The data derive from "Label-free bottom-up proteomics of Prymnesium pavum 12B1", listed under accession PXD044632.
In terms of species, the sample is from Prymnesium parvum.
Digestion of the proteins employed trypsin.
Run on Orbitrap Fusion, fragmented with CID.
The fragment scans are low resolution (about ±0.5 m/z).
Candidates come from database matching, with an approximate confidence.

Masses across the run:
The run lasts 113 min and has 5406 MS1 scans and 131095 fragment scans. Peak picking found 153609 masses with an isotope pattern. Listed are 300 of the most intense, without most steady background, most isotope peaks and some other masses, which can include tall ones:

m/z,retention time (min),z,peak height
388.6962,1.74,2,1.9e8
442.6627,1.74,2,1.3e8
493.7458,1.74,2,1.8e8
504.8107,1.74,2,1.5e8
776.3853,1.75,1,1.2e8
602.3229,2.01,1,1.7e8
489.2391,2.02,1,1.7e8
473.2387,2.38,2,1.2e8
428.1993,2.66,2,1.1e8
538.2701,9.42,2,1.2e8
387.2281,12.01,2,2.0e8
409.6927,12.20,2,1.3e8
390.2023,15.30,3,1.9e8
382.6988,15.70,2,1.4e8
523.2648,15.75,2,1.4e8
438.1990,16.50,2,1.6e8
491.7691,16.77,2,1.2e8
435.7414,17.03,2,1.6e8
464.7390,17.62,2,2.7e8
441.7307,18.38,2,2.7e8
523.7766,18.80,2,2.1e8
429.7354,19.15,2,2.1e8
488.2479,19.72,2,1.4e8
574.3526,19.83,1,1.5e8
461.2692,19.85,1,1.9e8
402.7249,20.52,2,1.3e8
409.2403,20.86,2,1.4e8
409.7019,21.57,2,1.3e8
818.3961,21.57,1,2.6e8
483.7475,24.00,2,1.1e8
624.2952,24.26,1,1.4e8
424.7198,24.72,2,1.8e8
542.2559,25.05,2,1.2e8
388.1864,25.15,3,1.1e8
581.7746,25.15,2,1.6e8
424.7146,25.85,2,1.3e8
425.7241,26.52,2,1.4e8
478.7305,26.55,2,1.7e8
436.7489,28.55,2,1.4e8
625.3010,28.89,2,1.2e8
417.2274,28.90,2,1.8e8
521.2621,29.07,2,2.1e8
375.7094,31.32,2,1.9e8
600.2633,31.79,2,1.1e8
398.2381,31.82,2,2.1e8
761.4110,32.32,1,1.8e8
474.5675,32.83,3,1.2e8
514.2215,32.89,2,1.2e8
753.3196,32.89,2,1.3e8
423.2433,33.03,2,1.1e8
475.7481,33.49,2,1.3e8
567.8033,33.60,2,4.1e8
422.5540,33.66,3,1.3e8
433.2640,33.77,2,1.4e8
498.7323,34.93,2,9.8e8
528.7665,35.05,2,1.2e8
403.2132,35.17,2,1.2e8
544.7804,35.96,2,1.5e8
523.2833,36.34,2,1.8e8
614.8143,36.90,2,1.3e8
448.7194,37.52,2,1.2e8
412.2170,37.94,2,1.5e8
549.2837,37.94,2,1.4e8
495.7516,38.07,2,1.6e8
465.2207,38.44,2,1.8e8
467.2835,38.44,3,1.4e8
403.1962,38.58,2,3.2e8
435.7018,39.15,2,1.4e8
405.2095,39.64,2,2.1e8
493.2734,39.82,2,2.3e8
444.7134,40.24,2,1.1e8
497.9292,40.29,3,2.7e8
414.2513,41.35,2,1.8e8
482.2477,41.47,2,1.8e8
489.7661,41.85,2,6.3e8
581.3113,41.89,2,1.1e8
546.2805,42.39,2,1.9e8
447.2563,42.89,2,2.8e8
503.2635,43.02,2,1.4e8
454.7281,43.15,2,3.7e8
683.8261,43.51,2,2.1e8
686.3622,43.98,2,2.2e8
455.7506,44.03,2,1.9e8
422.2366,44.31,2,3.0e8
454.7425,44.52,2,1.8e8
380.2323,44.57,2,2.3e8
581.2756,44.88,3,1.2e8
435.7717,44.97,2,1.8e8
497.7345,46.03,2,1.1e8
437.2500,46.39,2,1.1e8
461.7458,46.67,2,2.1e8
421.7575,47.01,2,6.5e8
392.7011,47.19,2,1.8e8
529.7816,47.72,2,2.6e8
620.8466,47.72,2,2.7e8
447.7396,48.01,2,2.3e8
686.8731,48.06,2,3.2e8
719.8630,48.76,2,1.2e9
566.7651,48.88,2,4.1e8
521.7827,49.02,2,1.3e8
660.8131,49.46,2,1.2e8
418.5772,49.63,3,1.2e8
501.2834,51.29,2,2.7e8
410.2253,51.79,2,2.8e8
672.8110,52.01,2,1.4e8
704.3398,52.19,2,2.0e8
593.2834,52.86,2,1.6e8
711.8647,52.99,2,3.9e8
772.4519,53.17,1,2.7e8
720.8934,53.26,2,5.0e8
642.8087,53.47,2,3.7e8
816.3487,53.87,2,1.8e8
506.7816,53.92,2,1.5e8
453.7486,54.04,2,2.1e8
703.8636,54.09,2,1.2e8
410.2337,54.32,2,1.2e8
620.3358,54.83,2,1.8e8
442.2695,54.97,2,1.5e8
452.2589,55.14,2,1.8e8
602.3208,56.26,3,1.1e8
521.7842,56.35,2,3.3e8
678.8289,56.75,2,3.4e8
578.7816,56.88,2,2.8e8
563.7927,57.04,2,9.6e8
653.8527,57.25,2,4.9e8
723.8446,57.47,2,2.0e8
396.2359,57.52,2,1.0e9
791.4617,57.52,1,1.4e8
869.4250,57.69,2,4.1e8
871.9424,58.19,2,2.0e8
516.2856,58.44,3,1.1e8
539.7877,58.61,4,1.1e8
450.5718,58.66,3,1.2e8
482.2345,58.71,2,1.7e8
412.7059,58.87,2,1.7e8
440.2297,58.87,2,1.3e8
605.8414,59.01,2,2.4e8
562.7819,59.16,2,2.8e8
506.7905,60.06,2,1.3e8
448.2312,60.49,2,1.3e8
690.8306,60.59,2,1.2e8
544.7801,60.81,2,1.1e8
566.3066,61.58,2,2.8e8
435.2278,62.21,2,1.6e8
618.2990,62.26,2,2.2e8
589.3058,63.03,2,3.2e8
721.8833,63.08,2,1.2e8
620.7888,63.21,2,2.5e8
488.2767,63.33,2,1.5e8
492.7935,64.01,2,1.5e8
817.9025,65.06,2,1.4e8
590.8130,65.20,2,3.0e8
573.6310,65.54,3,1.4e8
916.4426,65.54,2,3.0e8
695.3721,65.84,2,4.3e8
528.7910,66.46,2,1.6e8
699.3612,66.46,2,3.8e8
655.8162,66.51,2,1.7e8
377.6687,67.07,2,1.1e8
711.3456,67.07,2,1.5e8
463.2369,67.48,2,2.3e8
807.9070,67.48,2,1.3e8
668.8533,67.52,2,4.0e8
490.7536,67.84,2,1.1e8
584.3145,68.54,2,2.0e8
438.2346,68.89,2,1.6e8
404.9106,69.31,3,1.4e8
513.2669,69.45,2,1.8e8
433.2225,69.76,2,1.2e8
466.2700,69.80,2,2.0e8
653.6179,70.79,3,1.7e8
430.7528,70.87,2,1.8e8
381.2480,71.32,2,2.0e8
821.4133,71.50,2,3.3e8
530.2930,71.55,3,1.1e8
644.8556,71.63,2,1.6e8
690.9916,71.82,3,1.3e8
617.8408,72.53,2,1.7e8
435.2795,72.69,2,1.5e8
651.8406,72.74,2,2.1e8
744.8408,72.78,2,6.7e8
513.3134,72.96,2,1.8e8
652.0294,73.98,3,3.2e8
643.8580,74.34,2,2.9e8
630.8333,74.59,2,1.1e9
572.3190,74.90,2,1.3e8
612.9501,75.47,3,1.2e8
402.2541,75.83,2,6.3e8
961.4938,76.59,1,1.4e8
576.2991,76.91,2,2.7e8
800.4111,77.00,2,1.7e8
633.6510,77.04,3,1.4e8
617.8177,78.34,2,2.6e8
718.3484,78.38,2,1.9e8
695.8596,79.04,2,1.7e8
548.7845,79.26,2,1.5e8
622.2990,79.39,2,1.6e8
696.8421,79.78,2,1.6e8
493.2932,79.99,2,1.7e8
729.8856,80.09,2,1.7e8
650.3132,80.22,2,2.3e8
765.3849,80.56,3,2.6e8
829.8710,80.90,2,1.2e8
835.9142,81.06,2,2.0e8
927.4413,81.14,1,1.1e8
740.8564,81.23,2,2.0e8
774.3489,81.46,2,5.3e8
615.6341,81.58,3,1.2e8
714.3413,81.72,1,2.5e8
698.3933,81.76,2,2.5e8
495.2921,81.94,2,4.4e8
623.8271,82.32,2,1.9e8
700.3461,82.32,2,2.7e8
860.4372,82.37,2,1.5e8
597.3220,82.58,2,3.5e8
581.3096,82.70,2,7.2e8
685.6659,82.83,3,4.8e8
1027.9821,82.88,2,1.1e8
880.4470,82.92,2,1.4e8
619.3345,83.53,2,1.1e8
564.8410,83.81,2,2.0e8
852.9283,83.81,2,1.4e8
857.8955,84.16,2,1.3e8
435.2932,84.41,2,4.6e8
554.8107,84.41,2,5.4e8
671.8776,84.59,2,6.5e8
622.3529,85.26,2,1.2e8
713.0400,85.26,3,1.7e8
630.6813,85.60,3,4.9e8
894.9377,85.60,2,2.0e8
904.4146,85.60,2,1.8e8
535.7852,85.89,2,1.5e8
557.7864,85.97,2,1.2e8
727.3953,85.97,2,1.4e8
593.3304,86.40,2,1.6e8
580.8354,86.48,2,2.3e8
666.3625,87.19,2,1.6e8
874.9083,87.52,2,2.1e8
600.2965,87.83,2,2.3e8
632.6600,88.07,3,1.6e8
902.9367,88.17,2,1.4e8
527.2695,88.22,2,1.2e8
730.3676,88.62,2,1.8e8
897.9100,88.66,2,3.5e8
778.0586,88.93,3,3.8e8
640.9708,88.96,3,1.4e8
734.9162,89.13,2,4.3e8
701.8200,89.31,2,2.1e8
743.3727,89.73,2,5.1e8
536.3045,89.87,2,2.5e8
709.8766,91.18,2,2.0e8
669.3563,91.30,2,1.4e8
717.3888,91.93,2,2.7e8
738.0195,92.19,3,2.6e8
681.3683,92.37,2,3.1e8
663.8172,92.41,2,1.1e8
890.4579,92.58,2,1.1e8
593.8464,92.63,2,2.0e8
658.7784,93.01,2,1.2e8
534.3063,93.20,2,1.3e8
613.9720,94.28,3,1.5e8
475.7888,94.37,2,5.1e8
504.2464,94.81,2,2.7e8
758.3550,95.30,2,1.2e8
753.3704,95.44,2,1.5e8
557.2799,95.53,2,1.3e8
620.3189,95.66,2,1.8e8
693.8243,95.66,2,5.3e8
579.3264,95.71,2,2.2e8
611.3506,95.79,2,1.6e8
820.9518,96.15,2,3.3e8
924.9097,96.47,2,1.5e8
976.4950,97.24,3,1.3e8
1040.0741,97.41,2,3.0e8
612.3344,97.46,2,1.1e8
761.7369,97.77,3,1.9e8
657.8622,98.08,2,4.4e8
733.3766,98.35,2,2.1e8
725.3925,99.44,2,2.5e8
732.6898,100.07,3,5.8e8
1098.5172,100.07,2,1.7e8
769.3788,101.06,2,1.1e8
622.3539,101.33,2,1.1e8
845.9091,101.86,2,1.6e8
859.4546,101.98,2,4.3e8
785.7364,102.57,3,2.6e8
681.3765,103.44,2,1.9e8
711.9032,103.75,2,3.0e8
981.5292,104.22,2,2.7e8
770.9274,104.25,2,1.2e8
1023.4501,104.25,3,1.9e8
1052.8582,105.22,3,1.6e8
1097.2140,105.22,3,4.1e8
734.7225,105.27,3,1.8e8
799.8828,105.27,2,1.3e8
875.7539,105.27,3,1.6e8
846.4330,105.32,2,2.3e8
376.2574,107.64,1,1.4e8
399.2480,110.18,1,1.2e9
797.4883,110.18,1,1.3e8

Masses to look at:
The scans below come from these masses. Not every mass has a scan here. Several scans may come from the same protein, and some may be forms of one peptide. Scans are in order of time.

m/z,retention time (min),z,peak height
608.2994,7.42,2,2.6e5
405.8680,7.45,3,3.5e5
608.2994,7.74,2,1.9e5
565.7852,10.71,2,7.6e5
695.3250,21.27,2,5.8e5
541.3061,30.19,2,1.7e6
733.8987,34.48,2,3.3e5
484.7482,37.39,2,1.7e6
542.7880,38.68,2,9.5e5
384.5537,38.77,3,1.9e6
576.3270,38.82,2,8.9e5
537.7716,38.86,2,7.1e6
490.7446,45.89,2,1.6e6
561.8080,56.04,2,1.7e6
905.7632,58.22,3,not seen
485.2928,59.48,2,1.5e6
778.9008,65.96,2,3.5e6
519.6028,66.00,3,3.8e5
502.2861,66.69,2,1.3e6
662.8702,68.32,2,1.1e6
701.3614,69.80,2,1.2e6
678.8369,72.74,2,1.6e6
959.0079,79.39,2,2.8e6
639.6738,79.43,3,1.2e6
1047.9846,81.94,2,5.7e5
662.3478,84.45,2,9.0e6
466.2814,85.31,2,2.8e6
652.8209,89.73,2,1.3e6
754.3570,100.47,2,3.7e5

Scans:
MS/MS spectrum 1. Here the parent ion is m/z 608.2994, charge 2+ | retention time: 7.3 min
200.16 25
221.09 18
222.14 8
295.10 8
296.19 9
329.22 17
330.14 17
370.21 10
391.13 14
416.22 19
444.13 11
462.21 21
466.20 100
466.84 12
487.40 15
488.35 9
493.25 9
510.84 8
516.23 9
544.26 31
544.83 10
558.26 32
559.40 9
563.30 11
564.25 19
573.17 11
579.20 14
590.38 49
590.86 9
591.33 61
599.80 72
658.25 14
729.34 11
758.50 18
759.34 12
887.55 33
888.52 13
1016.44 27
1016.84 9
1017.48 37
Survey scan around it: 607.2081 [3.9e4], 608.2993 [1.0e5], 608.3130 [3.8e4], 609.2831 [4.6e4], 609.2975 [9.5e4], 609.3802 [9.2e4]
Sequence: AKEEAEAASGPR
Estimated confidence: 99%
From: Dynein intermediate chain (AB1Y20_011866, A0AB34IHQ3)
Marked peaks: 416.22 [y4]; 487.40 [y5]; 558.26 [y6]; 758.50 [y8]; 887.55 [y9]; 1016.44 [y10]; 200.16 [b2]; 658.25 [b6]; 729.34 [b7]; 329.22 [y3 or b3]; 559.40 [y6 iso1]; 888.52 [y9 iso1]

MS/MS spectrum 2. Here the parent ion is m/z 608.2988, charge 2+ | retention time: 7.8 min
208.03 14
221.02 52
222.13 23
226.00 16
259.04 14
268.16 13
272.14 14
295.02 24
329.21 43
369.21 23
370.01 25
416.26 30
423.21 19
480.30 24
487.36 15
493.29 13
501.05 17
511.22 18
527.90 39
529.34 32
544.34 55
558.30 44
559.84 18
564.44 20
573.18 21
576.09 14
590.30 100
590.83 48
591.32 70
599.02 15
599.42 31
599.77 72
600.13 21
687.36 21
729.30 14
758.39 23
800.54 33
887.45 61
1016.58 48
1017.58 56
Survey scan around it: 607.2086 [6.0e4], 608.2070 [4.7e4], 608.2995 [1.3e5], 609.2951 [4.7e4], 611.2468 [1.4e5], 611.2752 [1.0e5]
Same precursor as scan 1. Shared peaks include scan 1's b7, y4, y5, y6, y8, y9 and y10.
Sequence: AKEEAEAASGPR
Estimated confidence: 99%
From: Dynein intermediate chain (AB1Y20_011866, A0AB34IHQ3)
Marked peaks: 272.14 [y2]; 416.26 [y4]; 487.36 [y5]; 558.30 [y6]; 687.36 [y7]; 758.39 [y8]; 887.45 [y9]; 1016.58 [y10]; 529.34 [b5]; 729.30 [b7]; 800.54 [b8]; 511.22 [b5-H2O]; 329.21 [y3 or b3]; 599.42 [prec-H2O^2+]

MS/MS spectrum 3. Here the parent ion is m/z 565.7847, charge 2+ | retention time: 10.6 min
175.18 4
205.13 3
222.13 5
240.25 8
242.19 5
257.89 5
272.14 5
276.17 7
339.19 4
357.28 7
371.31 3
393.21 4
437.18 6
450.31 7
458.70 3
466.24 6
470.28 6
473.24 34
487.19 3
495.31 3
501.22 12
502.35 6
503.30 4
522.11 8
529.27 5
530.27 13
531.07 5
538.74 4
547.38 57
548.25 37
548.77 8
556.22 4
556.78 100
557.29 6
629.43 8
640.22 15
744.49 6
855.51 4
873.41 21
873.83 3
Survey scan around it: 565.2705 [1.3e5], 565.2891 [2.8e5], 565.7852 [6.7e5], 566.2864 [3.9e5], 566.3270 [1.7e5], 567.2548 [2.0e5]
Sequence: EKEDGVPGTAK
Estimated confidence: 99%
From: Dynein intermediate chain (AB1Y20_011866, A0AB34IHQ3)
Marked peaks: 473.24 [y5]; 629.43 [y7]; 744.49 [y8]; 873.41 [y9]; 501.22 [y10^2+]; 855.51 [y9-H2O]; 240.25 [b2-H2O]; 640.22 [b6-H2O]; 556.78 [prec-H2O^2+]

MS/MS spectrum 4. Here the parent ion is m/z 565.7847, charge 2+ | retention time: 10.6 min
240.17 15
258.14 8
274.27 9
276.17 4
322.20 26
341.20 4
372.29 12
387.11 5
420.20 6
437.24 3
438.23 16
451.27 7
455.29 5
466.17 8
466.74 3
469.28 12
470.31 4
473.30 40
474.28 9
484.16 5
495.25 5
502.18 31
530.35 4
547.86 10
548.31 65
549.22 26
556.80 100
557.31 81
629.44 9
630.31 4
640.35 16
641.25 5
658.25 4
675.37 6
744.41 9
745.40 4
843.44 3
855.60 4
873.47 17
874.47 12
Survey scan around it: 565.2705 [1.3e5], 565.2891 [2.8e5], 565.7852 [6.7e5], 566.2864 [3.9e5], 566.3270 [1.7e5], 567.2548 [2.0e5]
Same precursor as scan 3 and at about the same time. The peaks in common include scan 3's y5, y7, y8 and y9.
Sequence: EKEDGVPGTAK
Estimated confidence: 90%
From: Dynein intermediate chain (AB1Y20_011866, A0AB34IHQ3)
Marked peaks: 473.30 [y5]; 629.44 [y7]; 744.41 [y8]; 873.47 [y9]; 437.24 [y9^2+]; 258.14 [b2]; 387.11 [b3]; 502.18 [b4]; 658.25 [b6]; 455.29 [y5-H2O]; 240.17 [b2-H2O]; 484.16 [b4-H2O]; 640.35 [b6-H2O]; 556.80 [prec-H2O^2+]; 745.40 [y8 iso1]; 874.47 [y9 iso1]

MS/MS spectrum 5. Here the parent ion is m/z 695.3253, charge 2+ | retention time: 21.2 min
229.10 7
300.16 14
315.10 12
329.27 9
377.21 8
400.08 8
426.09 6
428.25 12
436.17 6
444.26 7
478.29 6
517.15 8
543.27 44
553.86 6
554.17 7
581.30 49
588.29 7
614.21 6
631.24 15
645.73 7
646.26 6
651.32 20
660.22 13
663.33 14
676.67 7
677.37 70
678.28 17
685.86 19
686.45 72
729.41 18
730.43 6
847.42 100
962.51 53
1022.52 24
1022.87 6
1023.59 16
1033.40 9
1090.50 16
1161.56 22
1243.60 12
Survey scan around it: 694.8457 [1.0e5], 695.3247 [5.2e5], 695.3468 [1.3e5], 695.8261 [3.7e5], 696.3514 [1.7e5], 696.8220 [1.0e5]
Sequence: VEAGADPSNATTEK
Estimated confidence: 99%
From: Uncharacterized protein (AB1Y20_002029, A0AB34JA16)
Marked peaks: 377.21 [y3]; 478.29 [y4]; 663.33 [y6]; 847.42 [y8]; 962.51 [y9]; 1033.40 [y10]; 517.15 [y10^2+]; 1090.50 [y11]; 1161.56 [y12]; 581.30 [y12^2+]; 645.73 [y13^2+]; 229.10 [b2]; 300.16 [b3]; 428.25 [b5]; 543.27 [b6]; 1243.60 [b13]; 646.26 [y6-NH3]; 329.27 [a4]; 400.08 [a5]; 686.45 [prec-H2O^2+]

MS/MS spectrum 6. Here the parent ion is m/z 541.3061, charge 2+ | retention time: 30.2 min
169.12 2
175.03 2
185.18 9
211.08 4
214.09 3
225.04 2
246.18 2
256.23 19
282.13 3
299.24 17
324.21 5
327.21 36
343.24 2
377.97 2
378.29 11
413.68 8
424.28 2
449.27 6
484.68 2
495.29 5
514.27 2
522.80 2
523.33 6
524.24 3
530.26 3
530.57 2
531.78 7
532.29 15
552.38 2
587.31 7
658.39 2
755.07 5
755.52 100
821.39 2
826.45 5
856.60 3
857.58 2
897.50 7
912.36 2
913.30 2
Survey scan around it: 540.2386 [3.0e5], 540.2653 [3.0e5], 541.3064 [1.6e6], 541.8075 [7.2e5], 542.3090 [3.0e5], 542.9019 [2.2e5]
Sequence: LAAAPAGGGVAAR
Estimated confidence: 99%
From: Beta-glucosidase (AB1Y20_005555, A0AB34J3N6)
Marked peaks: 175.03 [y1]; 246.18 [y2]; 530.26 [y6]; 587.31 [y7]; 658.39 [y8]; 755.52 [y9]; 378.29 [y9^2+]; 826.45 [y10]; 897.50 [y11]; 449.27 [y11^2+]; 185.18 [b2]; 256.23 [b3]; 327.21 [b4]; 424.28 [b5]; 495.29 [b6]; 552.38 [b7]; 299.24 [a4]; 532.29 [prec-H2O^2+]

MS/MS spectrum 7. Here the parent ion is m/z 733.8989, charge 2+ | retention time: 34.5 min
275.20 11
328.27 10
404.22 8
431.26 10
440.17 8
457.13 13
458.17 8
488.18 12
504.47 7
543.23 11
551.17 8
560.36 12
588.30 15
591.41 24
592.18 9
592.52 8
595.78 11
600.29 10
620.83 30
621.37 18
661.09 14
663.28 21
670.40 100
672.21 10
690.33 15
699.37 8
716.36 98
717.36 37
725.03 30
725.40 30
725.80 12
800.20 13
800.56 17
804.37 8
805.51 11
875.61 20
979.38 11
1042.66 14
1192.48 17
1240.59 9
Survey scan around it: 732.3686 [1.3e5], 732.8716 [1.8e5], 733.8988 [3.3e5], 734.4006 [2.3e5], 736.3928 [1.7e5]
Sequence: LIAQQLHASTEQK
Estimated confidence: 99%
From: Dynamin GTPase (AB1Y20_021226, A0AB34JKX7)
Marked peaks: 275.20 [y2]; 404.22 [y3]; 663.28 [y6]; 800.56 [y7]; 457.13 [y8^2+]; 1240.59 [y11]; 620.83 [y11^2+]; 804.37 [b7]; 875.61 [b8]; 1192.48 [b11]; 661.09 [b12^2+]; 488.18 [y4-NH3]; 725.03 [prec-H2O^2+]

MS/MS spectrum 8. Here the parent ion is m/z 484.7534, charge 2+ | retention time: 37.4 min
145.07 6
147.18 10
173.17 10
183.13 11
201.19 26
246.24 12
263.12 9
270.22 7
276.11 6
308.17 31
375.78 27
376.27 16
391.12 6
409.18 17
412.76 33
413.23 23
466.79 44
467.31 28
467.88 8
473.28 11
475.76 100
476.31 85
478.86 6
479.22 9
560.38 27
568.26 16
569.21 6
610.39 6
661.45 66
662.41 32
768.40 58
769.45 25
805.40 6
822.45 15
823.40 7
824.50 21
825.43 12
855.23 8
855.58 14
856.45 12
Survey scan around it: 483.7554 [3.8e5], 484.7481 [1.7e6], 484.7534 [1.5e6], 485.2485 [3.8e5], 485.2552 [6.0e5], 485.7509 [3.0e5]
Sequence: SGYTSNLVK
Estimated confidence: 99%
From: Mono(ADP-ribosyl)transferase (AB1Y20_015445, A0AB34K2K4)
Marked peaks: 147.18 [y1]; 246.24 [y2]; 473.28 [y4]; 560.38 [y5]; 661.45 [y6]; 824.50 [y7]; 412.76 [y7^2+]; 145.07 [b2]; 308.17 [b3]; 409.18 [b4]; 610.39 [b6]; 822.45 [b8]; 391.12 [b4-H2O]; 805.40 [b8-NH3]; 475.76 [prec-H2O^2+]; 662.41 [y6 iso1]; 823.40 [b8 iso1]; 825.43 [y7 iso1]

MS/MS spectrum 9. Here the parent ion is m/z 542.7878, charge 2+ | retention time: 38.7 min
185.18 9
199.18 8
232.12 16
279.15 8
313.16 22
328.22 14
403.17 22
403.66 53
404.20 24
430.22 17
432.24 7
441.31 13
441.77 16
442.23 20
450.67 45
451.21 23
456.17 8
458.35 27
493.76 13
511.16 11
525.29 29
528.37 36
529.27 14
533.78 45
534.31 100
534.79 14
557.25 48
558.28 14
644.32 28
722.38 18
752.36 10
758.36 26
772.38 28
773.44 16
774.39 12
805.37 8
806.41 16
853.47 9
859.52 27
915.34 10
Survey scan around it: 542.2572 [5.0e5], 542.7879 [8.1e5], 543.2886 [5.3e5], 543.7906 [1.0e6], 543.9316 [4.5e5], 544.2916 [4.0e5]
Sequence: ALQQSPLDGR
Estimated confidence: 99%
From: Beta-glucosidase (AB1Y20_005555, A0AB34J3N6)
Marked peaks: 232.12 [y2]; 557.25 [y5]; 279.15 [y5^2+]; 644.32 [y6]; 772.38 [y7]; 450.67 [y8^2+]; 185.18 [b2]; 313.16 [b3]; 441.31 [b4]; 528.37 [b5]; 853.47 [b8]; 442.23 [y4-H2O]; 511.16 [b5-NH3]; 533.78 [prec-H2O^2+]; 529.27 [b5 iso1]; 558.28 [y5 iso1]; 773.44 [y7 iso1]

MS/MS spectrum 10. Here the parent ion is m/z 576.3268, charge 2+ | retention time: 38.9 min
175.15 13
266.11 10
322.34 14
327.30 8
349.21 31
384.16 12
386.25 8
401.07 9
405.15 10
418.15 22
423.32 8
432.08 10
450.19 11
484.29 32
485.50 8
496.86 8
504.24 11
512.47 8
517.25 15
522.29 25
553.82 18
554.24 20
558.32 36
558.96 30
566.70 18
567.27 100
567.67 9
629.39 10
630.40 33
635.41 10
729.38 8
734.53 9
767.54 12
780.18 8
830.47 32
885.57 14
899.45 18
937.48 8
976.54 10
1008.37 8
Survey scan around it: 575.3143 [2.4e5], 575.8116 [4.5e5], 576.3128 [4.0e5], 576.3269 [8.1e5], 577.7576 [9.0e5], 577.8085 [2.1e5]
Sequence: ALHTVLVGEGR
Estimated confidence: 99%
From: Ion transport domain-containing protein (AB1Y20_016059, A0AB34JZJ7)
Marked peaks: 175.15 [y1]; 418.15 [y4]; 517.25 [y5]; 630.40 [y6]; 729.38 [y7]; 830.47 [y8]; 484.29 [y9^2+]; 322.34 [b3]; 423.32 [b4]; 522.29 [b5]; 635.41 [b6]; 734.53 [b7]; 405.15 [b4-H2O]; 504.24 [b5-H2O]; 567.27 [prec-H2O^2+]

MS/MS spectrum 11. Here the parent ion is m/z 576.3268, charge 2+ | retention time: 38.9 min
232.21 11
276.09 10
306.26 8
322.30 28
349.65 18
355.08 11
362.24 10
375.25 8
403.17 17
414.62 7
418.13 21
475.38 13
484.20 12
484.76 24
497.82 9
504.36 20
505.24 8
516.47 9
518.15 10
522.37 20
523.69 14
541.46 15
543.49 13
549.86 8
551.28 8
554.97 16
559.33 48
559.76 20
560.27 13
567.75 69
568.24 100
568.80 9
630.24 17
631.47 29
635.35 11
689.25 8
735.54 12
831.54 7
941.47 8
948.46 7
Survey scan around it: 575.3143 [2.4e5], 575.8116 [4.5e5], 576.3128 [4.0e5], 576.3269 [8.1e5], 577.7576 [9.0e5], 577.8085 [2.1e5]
The same precursor as scan 10 and at about the same time. Shared peaks include that scan's b3, b5, b6, y4, y6 and y9^2+.
Sequence: ALHTVLVGEGR
Estimated confidence: 99%
From: Ion transport domain-containing protein (AB1Y20_016059, A0AB34JZJ7)
Marked peaks: 232.21 [y2]; 418.13 [y4]; 630.24 [y6]; 484.20 [y9^2+]; 322.30 [b3]; 522.37 [b5]; 635.35 [b6]; 504.36 [b5-H2O]; 567.75 [prec-H2O^2+]; 568.24 [prec-NH3^2+]; 505.24 [b5-H2O iso1]

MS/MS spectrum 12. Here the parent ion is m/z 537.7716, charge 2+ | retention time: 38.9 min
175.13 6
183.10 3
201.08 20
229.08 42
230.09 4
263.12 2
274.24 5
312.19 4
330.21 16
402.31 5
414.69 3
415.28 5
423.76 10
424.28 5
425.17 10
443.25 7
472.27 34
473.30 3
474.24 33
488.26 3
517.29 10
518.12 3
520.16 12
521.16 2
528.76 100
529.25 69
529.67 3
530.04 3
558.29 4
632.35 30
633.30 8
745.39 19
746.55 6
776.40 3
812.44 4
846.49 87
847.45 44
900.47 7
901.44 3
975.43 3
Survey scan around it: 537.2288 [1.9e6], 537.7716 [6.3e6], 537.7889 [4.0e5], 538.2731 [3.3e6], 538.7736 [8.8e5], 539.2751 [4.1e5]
Sequence: VETLDDQVR
Estimated confidence: 99%
From: Ion transport domain-containing protein (AB1Y20_016059, A0AB34JZJ7)
Marked peaks: 175.13 [y1]; 274.24 [y2]; 402.31 [y3]; 517.29 [y4]; 632.35 [y5]; 745.39 [y6]; 846.49 [y7]; 423.76 [y7^2+]; 975.43 [y8]; 488.26 [y8^2+]; 229.08 [b2]; 330.21 [b3]; 443.25 [b4]; 558.29 [b5]; 900.47 [b8]; 312.19 [b3-H2O]; 425.17 [b4-H2O]; 201.08 [a2]; 528.76 [prec-H2O^2+]; 518.12 [y4 iso1]; 633.30 [y5 iso1]; 746.55 [y6 iso1]; 847.45 [y7 iso1]; 901.44 [b8 iso1]

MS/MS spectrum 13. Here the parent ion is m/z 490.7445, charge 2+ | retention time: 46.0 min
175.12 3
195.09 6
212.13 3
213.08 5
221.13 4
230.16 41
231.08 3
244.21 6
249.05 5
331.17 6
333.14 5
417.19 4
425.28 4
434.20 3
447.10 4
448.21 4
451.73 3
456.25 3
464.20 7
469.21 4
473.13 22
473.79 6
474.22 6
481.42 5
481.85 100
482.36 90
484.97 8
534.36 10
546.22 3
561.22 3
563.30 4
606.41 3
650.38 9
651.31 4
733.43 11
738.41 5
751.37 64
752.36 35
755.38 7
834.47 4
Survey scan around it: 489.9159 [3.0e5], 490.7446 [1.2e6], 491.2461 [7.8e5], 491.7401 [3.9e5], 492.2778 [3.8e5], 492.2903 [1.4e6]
Sequence: TQTSVMWK
Estimated confidence: 99%
From: Ion transport domain-containing protein (AB1Y20_016059, A0AB34JZJ7)
Marked peaks: 333.14 [y2]; 464.20 [y3]; 563.30 [y4]; 650.38 [y5]; 751.37 [y6]; 230.16 [b2]; 331.17 [b3]; 834.47 [b7]; 546.22 [y4-NH3]; 733.43 [y6-H2O]; 212.13 [b2-H2O]; 213.08 [b2-NH3]; 481.85 [prec-H2O^2+]; 651.31 [y5 iso1]; 752.36 [y6 iso1]

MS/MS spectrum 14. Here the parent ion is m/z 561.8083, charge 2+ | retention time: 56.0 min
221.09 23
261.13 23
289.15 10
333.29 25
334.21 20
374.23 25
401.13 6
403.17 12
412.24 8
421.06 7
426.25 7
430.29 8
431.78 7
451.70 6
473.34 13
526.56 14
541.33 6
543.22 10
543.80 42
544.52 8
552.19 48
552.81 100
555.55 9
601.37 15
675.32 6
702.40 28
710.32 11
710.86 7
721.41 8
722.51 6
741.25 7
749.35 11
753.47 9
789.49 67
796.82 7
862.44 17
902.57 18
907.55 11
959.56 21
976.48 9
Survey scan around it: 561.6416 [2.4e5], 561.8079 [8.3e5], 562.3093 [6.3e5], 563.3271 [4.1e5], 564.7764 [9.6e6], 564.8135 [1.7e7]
Sequence: YGLSTQVINK
Estimated confidence: 99%
From: Uncharacterized protein (AB1Y20_023066, A0AB34JDB2)
Marked peaks: 261.13 [y2]; 374.23 [y3]; 473.34 [y4]; 601.37 [y5]; 702.40 [y6]; 789.49 [y7]; 902.57 [y8]; 451.70 [y8^2+]; 959.56 [y9]; 221.09 [b2]; 334.21 [b3]; 421.06 [b4]; 749.35 [b7]; 862.44 [b8]; 976.48 [b9]; 403.17 [b4-H2O]; 721.41 [a7]; 552.81 [prec-H2O^2+]

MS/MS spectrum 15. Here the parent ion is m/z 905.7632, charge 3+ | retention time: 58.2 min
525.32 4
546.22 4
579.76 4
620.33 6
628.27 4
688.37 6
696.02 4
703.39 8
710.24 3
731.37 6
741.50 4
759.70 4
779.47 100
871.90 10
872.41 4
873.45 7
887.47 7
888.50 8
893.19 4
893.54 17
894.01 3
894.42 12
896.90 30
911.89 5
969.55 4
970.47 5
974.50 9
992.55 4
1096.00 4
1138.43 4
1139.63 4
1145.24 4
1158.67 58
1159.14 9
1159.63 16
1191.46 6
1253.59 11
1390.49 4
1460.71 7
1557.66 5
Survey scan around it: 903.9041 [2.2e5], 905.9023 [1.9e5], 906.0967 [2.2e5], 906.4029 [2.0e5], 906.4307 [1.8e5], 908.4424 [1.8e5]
Sequence: KAEPVPEAAPPAPPPEQDPDSQYER
Estimated confidence: 90%
From: Dynein intermediate chain (AB1Y20_011866, A0AB34IHQ3)
Marked peaks: 894.42 [y7]; 1460.71 [y12]; 1557.66 [y13]; 779.47 [y13^2+]; 1096.00 [y20^2+]; 525.32 [b5]; 893.54 [b9]; 1158.67 [b12]; 579.76 [b12^2+]

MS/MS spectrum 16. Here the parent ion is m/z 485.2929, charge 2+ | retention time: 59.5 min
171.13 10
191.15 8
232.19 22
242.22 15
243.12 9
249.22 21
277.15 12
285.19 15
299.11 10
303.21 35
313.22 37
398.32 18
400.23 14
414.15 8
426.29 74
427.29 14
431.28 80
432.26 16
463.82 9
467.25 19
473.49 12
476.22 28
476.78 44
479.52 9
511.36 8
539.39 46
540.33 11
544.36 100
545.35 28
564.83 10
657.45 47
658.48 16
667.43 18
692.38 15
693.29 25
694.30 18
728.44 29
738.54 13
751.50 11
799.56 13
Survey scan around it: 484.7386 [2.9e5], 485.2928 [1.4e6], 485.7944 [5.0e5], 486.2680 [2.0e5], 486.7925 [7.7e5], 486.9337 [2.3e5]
Sequence: LGAALLQAGR
Estimated confidence: 99%
From: Uncharacterized protein (AB1Y20_022536, A0AB34JJ51)
Marked peaks: 232.19 [y2]; 303.21 [y3]; 431.28 [y4]; 544.36 [y5]; 657.45 [y6]; 728.44 [y7]; 799.56 [y8]; 400.23 [y8^2+]; 171.13 [b2]; 242.22 [b3]; 313.22 [b4]; 426.29 [b5]; 539.39 [b6]; 667.43 [b7]; 738.54 [b8]; 398.32 [a5]; 511.36 [a6]; 285.19 [a4 or y3-H2O]; 476.78 [prec-H2O^2+]; 427.29 [b5 iso1]; 432.26 [y4 iso1]; 540.33 [b6 iso1]; 545.35 [y5 iso1]; 658.48 [y6 iso1]

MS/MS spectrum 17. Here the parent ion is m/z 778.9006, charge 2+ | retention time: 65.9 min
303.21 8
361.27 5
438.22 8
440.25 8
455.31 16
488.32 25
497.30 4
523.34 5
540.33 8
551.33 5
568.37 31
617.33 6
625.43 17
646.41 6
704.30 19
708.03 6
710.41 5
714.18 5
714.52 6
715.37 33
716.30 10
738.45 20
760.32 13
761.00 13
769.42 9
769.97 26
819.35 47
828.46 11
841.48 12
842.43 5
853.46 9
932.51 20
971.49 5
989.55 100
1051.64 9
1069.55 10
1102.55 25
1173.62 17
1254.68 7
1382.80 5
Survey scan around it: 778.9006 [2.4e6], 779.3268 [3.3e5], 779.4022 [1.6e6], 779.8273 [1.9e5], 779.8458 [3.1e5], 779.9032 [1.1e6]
Sequence: AALQAIGLDSEGQQR
Estimated confidence: 99%
From: Mono(ADP-ribosyl)transferase (AB1Y20_015445, A0AB34K2K4)
Marked peaks: 303.21 [y2]; 488.32 [y4]; 617.33 [y5]; 704.30 [y6]; 819.35 [y7]; 932.51 [y8]; 989.55 [y9]; 1102.55 [y10]; 1173.62 [y11]; 708.03 [y13^2+]; 455.31 [b5]; 568.37 [b6]; 625.43 [b7]; 738.45 [b8]; 853.46 [b9]; 1069.55 [b11]; 1254.68 [b13]; 1382.80 [b14]; 971.49 [y9-H2O]; 438.22 [b5-NH3]; 551.33 [b6-NH3]; 1051.64 [b11-H2O]; 540.33 [a6]; 710.41 [a8]; 769.97 [prec-H2O^2+]

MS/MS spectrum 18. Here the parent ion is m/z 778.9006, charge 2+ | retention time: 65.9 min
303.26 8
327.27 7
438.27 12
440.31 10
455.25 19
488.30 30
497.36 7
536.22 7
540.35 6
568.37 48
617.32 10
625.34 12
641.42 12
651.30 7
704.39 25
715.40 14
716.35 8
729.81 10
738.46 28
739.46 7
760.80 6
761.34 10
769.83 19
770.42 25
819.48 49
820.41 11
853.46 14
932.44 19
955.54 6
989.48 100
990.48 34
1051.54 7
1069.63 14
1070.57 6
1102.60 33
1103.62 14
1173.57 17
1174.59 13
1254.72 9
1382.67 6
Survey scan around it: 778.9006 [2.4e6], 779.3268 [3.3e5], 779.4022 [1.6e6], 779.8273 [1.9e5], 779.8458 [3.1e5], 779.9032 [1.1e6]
The same precursor as scan 17 and at about the same time. Shared peaks include scan 17's y4, y5, y6, y7, y8, y9, y10 and y11.
Sequence: AALQAIGLDSEGQQR
Estimated confidence: 99%
From: Mono(ADP-ribosyl)transferase (AB1Y20_015445, A0AB34K2K4)
Marked peaks: 303.26 [y2]; 488.30 [y4]; 617.32 [y5]; 704.39 [y6]; 819.48 [y7]; 932.44 [y8]; 989.48 [y9]; 1102.60 [y10]; 1173.57 [y11]; 651.30 [y12^2+]; 455.25 [b5]; 568.37 [b6]; 625.34 [b7]; 738.46 [b8]; 853.46 [b9]; 1069.63 [b11]; 1254.72 [b13]; 1382.67 [b14]; 438.27 [b5-NH3]; 1051.54 [b11-H2O]; 540.35 [a6]; 769.83 [prec-H2O^2+]; 739.46 [b8 iso1]; 820.41 [y7 iso1]; 990.48 [y9 iso1]; 1070.57 [b11 iso1]; 1103.62 [y10 iso1]; 1174.59 [y11 iso1]

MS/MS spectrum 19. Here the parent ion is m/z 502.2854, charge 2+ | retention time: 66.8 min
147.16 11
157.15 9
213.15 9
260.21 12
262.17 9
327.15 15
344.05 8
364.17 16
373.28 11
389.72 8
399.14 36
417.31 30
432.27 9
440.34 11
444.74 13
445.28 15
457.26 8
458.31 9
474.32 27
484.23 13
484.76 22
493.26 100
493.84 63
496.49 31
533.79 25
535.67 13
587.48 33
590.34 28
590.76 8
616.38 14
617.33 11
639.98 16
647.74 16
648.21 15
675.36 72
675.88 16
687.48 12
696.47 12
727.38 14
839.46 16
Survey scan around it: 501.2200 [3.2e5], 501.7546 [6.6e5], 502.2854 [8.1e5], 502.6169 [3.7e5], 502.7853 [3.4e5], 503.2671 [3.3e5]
Sequence: ETGELTLLK
Estimated confidence: 85%
From: Uncharacterized protein (AB1Y20_023066, A0AB34JDB2)
Marked peaks: 147.16 [y1]; 373.28 [y3]; 474.32 [y4]; 587.48 [y5]; 417.31 [b4]; 213.15 [b2-H2O]; 399.14 [b4-H2O]; 839.46 [b8-H2O]; 260.21 [y2 or a3]; 493.26 [prec-H2O^2+]

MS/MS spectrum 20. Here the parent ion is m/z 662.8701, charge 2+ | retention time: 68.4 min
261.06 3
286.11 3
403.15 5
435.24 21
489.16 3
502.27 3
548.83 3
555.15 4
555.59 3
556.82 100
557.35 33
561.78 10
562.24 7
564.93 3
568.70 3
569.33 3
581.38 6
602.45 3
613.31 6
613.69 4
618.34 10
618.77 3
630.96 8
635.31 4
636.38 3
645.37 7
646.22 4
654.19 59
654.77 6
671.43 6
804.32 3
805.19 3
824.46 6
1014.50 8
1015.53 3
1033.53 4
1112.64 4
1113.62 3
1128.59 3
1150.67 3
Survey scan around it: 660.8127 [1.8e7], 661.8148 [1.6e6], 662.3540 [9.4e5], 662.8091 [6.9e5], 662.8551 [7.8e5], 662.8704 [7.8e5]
Sequence: LVPAC[+57.0215]LPAQVTR
Estimated confidence: 90%
From: Dynamin GTPase (AB1Y20_021226, A0AB34JKX7)
Marked peaks: 671.43 [y6]; 1112.64 [y10]; 556.82 [y10^2+]; 1150.67 [b11]; 654.19 [prec-H2O^2+]; 1113.62 [y10 iso1]

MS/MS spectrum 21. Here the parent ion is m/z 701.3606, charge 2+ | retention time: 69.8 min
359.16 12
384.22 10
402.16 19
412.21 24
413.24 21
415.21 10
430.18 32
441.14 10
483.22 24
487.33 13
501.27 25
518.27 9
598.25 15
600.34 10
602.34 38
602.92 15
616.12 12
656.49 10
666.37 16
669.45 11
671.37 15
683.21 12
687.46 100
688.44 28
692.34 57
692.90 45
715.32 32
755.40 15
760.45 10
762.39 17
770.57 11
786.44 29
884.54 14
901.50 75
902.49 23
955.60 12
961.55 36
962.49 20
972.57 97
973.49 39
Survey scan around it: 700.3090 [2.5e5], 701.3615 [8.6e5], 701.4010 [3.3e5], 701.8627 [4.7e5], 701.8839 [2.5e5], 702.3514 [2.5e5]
Sequence: SDGGLADVPLTAASK
Estimated confidence: 90%
From: Uncharacterized protein (AB1Y20_022536, A0AB34JJ51)
Marked peaks: 687.46 [y7]; 786.44 [y8]; 901.50 [y9]; 972.57 [y10]; 600.34 [y13^2+]; 430.18 [b5]; 501.27 [b6]; 616.12 [b7]; 715.32 [b8]; 359.16 [y4-NH3]; 412.21 [b5-H2O]; 483.22 [b6-H2O]; 598.25 [b7-H2O]; 402.16 [a5]; 692.34 [prec-H2O^2+]; 688.44 [y7 iso1]; 902.49 [y9 iso1]; 973.49 [y10 iso1]

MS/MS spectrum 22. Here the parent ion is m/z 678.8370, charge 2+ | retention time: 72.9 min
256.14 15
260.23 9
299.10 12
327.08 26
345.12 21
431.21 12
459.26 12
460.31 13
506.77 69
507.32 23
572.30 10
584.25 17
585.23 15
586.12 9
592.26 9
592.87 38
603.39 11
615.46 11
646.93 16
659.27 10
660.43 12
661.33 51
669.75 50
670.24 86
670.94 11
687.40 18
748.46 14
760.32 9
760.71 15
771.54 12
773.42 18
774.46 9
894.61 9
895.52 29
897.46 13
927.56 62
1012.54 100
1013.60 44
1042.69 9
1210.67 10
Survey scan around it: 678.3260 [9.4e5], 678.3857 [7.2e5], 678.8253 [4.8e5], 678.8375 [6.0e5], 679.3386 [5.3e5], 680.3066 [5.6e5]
Sequence: ADSAPEVDLNGLR
Estimated confidence: 99%
From: Uncharacterized protein (AB1Y20_022536, A0AB34JJ51)
Marked peaks: 459.26 [y4]; 572.30 [y5]; 687.40 [y6]; 1012.54 [y9]; 506.77 [y9^2+]; 345.12 [b4]; 897.46 [y8-H2O]; 256.14 [b3-H2O]; 327.08 [b4-H2O]; 669.75 [prec-H2O^2+]; 1013.60 [y9 iso1]

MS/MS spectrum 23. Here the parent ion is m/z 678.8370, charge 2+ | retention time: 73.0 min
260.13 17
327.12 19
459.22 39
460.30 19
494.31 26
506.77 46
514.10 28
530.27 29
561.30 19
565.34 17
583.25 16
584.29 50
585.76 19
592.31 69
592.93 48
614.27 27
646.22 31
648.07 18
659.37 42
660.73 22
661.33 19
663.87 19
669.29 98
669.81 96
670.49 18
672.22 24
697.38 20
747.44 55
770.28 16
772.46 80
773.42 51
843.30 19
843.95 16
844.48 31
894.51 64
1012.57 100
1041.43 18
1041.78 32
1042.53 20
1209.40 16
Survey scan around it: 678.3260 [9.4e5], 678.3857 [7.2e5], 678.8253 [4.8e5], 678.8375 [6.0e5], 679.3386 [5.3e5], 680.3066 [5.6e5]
Same precursor as scan 22 and at about the same time. Shared peaks include that scan's y4, y9 and y9^2+.
Sequence: ADSAPEVDLNGLR
Estimated confidence: 90%
From: Uncharacterized protein (AB1Y20_022536, A0AB34JJ51)
Marked peaks: 459.22 [y4]; 1012.57 [y9]; 506.77 [y9^2+]; 585.76 [y11^2+]; 1041.43 [a11]; 327.12 [b4-H2O or y3-H2O]; 669.81 [prec-H2O^2+]

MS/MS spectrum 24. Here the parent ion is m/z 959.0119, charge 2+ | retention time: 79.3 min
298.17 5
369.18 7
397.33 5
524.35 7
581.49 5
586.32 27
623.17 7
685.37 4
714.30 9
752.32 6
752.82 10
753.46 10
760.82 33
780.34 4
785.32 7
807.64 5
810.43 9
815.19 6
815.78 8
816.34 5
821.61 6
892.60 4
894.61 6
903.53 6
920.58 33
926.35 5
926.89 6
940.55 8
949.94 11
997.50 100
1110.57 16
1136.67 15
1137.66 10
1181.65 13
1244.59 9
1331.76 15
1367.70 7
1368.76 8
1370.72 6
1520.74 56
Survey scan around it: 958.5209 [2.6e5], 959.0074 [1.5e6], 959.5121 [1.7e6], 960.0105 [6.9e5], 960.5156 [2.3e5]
Sequence: LLAVPNQALPDAQPQDAR
Estimated confidence: 90%
From: Mono(ADP-ribosyl)transferase (AB1Y20_015445, A0AB34K2K4)
Marked peaks: 586.32 [y5]; 714.30 [y6]; 785.32 [y7]; 997.50 [y9]; 1110.57 [y10]; 1181.65 [y11]; 1520.74 [y14]; 760.82 [y14^2+]; 810.43 [y15^2+]; 298.17 [b3]; 397.33 [b4]; 807.64 [b8]; 920.58 [b9]; 1331.76 [b13]; 903.53 [b9-NH3]; 369.18 [a4]; 892.60 [a9]; 949.94 [prec-H2O^2+]

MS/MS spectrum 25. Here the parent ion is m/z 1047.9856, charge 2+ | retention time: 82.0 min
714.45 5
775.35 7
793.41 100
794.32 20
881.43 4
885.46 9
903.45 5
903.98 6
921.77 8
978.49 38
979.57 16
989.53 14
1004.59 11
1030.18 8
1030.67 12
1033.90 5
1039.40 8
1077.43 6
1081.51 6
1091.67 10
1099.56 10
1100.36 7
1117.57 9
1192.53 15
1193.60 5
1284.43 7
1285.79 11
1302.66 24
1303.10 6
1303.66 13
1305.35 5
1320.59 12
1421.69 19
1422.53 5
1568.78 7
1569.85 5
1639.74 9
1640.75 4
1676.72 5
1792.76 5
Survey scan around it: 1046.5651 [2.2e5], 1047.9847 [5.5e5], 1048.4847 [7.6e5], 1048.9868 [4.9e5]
Sequence: SPDGVAFTQTLGQPNYDER
Estimated confidence: 99%
From: ceramidase (AB1Y20_011492, A0AB34IHK8)
Marked peaks: 793.41 [y6]; 978.49 [y8]; 1091.67 [y9]; 1192.53 [y10]; 1320.59 [y11]; 1421.69 [y12]; 1568.78 [y13]; 1639.74 [y14]; 1117.57 [b11]; 1302.66 [b13]; 1676.72 [b16]; 885.46 [b9-H2O]; 1099.56 [b11-H2O]; 1004.59 [b10 or y18^2+]; 794.32 [y6 iso1]; 979.57 [y8 iso1]; 1100.36 [b11-H2O iso1]; 1193.60 [y10 iso1]; 1422.53 [y12 iso1]; 1569.85 [y13 iso1]; 1640.75 [y14 iso1]

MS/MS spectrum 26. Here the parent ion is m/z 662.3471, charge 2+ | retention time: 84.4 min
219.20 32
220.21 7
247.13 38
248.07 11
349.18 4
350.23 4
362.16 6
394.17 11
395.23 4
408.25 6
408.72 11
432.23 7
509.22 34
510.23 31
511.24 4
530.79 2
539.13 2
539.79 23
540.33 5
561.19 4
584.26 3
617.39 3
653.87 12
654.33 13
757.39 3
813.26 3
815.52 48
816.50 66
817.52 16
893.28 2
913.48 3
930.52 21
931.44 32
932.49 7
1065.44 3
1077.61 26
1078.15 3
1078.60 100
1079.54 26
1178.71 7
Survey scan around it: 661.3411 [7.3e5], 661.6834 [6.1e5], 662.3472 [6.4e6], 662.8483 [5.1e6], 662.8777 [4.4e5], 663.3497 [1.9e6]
Sequence: FVFDPTGQATLK
Estimated confidence: 90%
From: Ion transport domain-containing protein (AB1Y20_016059, A0AB34JZJ7)
Marked peaks: 432.23 [y4]; 617.39 [y6]; 815.52 [y8]; 408.72 [y8^2+]; 930.52 [y9]; 1077.61 [y10]; 247.13 [b2]; 394.17 [b3]; 509.22 [b4]; 913.48 [y9-NH3]; 219.20 [a2]; 654.33 [prec-NH3^2+]; 395.23 [b3 iso1]

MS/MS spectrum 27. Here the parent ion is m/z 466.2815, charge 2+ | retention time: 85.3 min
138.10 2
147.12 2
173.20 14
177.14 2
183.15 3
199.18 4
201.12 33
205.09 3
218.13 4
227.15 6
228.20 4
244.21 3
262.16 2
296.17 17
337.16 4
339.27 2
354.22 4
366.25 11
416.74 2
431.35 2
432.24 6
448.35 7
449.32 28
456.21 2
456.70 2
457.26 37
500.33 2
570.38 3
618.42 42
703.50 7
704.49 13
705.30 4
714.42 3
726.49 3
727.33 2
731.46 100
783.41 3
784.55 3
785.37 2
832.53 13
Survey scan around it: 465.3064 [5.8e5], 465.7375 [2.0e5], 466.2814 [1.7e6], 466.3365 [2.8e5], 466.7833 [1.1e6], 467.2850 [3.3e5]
Sequence: VTLWTLAK
Estimated confidence: 99%
From: Dynein intermediate chain (AB1Y20_011866, A0AB34IHQ3)
Marked peaks: 147.12 [y1]; 218.13 [y2]; 432.24 [y4]; 618.42 [y5]; 731.46 [y6]; 366.25 [y6^2+]; 832.53 [y7]; 416.74 [y7^2+]; 201.12 [b2]; 500.33 [b4]; 183.15 [b2-H2O]; 296.17 [b3-H2O]; 173.20 [a2]; 457.26 [prec-H2O^2+]

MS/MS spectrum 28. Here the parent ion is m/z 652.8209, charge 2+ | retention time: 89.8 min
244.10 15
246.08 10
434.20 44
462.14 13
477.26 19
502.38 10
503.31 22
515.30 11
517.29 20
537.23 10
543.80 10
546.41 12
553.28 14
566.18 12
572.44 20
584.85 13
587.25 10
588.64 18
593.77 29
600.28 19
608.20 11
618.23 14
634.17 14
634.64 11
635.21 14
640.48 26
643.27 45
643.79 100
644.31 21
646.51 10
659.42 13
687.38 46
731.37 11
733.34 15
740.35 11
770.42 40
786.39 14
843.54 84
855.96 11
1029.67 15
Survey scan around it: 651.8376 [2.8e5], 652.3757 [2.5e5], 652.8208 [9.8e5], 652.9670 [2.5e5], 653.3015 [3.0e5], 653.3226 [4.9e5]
Sequence: MSGWGVDGNLLR
Estimated confidence: 99%
From: Uncharacterized protein (AB1Y20_022536, A0AB34JJ51)
Marked peaks: 515.30 [y4]; 572.44 [y5]; 687.38 [y6]; 786.39 [y7]; 843.54 [y8]; 1029.67 [y9]; 543.80 [y10^2+]; 587.25 [y11^2+]; 462.14 [b4]; 618.23 [b6]; 733.34 [b7]; 600.28 [b6-H2O]; 434.20 [a4]; 643.79 [prec-H2O^2+]

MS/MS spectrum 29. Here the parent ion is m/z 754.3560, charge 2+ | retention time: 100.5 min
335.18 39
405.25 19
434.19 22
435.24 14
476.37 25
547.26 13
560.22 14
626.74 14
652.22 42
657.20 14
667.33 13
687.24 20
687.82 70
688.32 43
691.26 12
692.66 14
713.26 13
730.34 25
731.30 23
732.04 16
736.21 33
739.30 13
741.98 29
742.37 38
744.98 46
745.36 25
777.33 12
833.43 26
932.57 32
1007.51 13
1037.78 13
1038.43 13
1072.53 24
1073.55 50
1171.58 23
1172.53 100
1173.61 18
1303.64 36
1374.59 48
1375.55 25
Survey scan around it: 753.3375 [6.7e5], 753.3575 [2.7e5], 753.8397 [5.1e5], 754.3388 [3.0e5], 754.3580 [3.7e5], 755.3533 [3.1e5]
Sequence: EMSEVVDELAVMR
Estimated confidence: 90%
From: Enhancer of polycomb-like protein (AB1Y20_014207, A0AB34IF31)
Marked peaks: 405.25 [y3]; 476.37 [y4]; 833.43 [y7]; 932.57 [y8]; 657.20 [b6-H2O]; 744.98 [prec-H2O^2+]

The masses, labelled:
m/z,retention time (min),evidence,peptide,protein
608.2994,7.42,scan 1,AKEEAEAASGPR,Dynein intermediate chain (A0AB34IHQ3)
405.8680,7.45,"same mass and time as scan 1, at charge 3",AKEEAEAASGPR,Dynein intermediate chain (A0AB34IHQ3)
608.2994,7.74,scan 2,AKEEAEAASGPR,Dynein intermediate chain (A0AB34IHQ3)
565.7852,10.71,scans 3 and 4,EKEDGVPGTAK,Dynein intermediate chain (A0AB34IHQ3)
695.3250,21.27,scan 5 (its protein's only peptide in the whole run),VEAGADPSNATTEK,Uncharacterized protein (A0AB34JA16) (rests on one peptide)
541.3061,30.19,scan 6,LAAAPAGGGVAAR,Beta-glucosidase (A0AB34J3N6)
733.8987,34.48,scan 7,LIAQQLHASTEQK,Dynamin GTPase (A0AB34JKX7)
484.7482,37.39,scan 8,SGYTSNLVK,Mono(ADP-ribosyl)transferase (A0AB34K2K4)
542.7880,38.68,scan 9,ALQQSPLDGR,Beta-glucosidase (A0AB34J3N6)
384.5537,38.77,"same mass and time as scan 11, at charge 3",ALHTVLVGEGR,Ion transport domain-containing protein (A0AB34JZJ7)
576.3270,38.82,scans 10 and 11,ALHTVLVGEGR,Ion transport domain-containing protein (A0AB34JZJ7)
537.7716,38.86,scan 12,VETLDDQVR,Ion transport domain-containing protein (A0AB34JZJ7)
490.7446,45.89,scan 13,TQTSVMWK,Ion transport domain-containing protein (A0AB34JZJ7)
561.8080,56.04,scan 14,YGLSTQVINK,Uncharacterized protein (A0AB34JDB2)
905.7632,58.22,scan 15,KAEPVPEAAPPAPPPEQDPDSQYER,Dynein intermediate chain (A0AB34IHQ3)
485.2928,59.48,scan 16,LGAALLQAGR,Uncharacterized protein (A0AB34JJ51)
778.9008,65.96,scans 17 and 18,AALQAIGLDSEGQQR,Mono(ADP-ribosyl)transferase (A0AB34K2K4)
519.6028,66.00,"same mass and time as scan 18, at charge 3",AALQAIGLDSEGQQR,Mono(ADP-ribosyl)transferase (A0AB34K2K4)
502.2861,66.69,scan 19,ETGELTLLK,Uncharacterized protein (A0AB34JDB2)
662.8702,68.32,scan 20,LVPAC[+57.0215]LPAQVTR,Dynamin GTPase (A0AB34JKX7)
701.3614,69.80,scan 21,SDGGLADVPLTAASK,Uncharacterized protein (A0AB34JJ51)
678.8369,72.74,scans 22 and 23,ADSAPEVDLNGLR,Uncharacterized protein (A0AB34JJ51)
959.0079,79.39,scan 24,LLAVPNQALPDAQPQDAR,Mono(ADP-ribosyl)transferase (A0AB34K2K4)
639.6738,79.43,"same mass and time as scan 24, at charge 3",LLAVPNQALPDAQPQDAR,Mono(ADP-ribosyl)transferase (A0AB34K2K4)
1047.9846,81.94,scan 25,SPDGVAFTQTLGQPNYDER,ceramidase (A0AB34IHK8)
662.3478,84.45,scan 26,FVFDPTGQATLK,Ion transport domain-containing protein (A0AB34JZJ7)
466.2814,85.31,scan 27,VTLWTLAK,Dynein intermediate chain (A0AB34IHQ3)
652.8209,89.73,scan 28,MSGWGVDGNLLR,Uncharacterized protein (A0AB34JJ51)
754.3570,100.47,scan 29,EMSEVVDELAVMR,Enhancer of polycomb-like protein (A0AB34IF31)

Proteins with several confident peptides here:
- Scans 1, 2, 3, 4, 15 and 27: 4 peptides of Dynein intermediate chain (AB1Y20_011866, A0AB34IHQ3). These scans cover residues 8-32, 222-232, 425-432 and 650-661 of its 700 residues.
- Scans 6 and 9: 2 peptides of Beta-glucosidase (AB1Y20_005555, A0AB34J3N6). These scans cover residues 179-188 and 649-661 of its 773 residues.
- Scans 7 and 20: 2 peptides of Dynamin GTPase (AB1Y20_021226, A0AB34JKX7). These scans cover residues 444-455 and 509-521 of its 715 residues.
- Scans 8, 17, 18 and 24: 3 peptides of Mono(ADP-ribosyl)transferase (AB1Y20_015445, A0AB34K2K4). These scans cover residues 326-358 and 411-419 of its 439 residues.
- Scans 10, 11, 12, 13 and 26: 4 peptides of Ion transport domain-containing protein (AB1Y20_016059, A0AB34JZJ7). These scans cover residues 24-35, 259-269, 300-307 and 780-788 of its 832 residues.
- Scans 14 and 19: 2 peptides of Uncharacterized protein (AB1Y20_023066, A0AB34JDB2). These scans cover residues 49-57 and 176-185 of its 295 residues.
- Scans 16, 21, 22, 23 and 28: 4 peptides of Uncharacterized protein (AB1Y20_022536, A0AB34JJ51). These scans cover residues 16-27, 49-63, 91-100 and 182-194 of its 292 residues.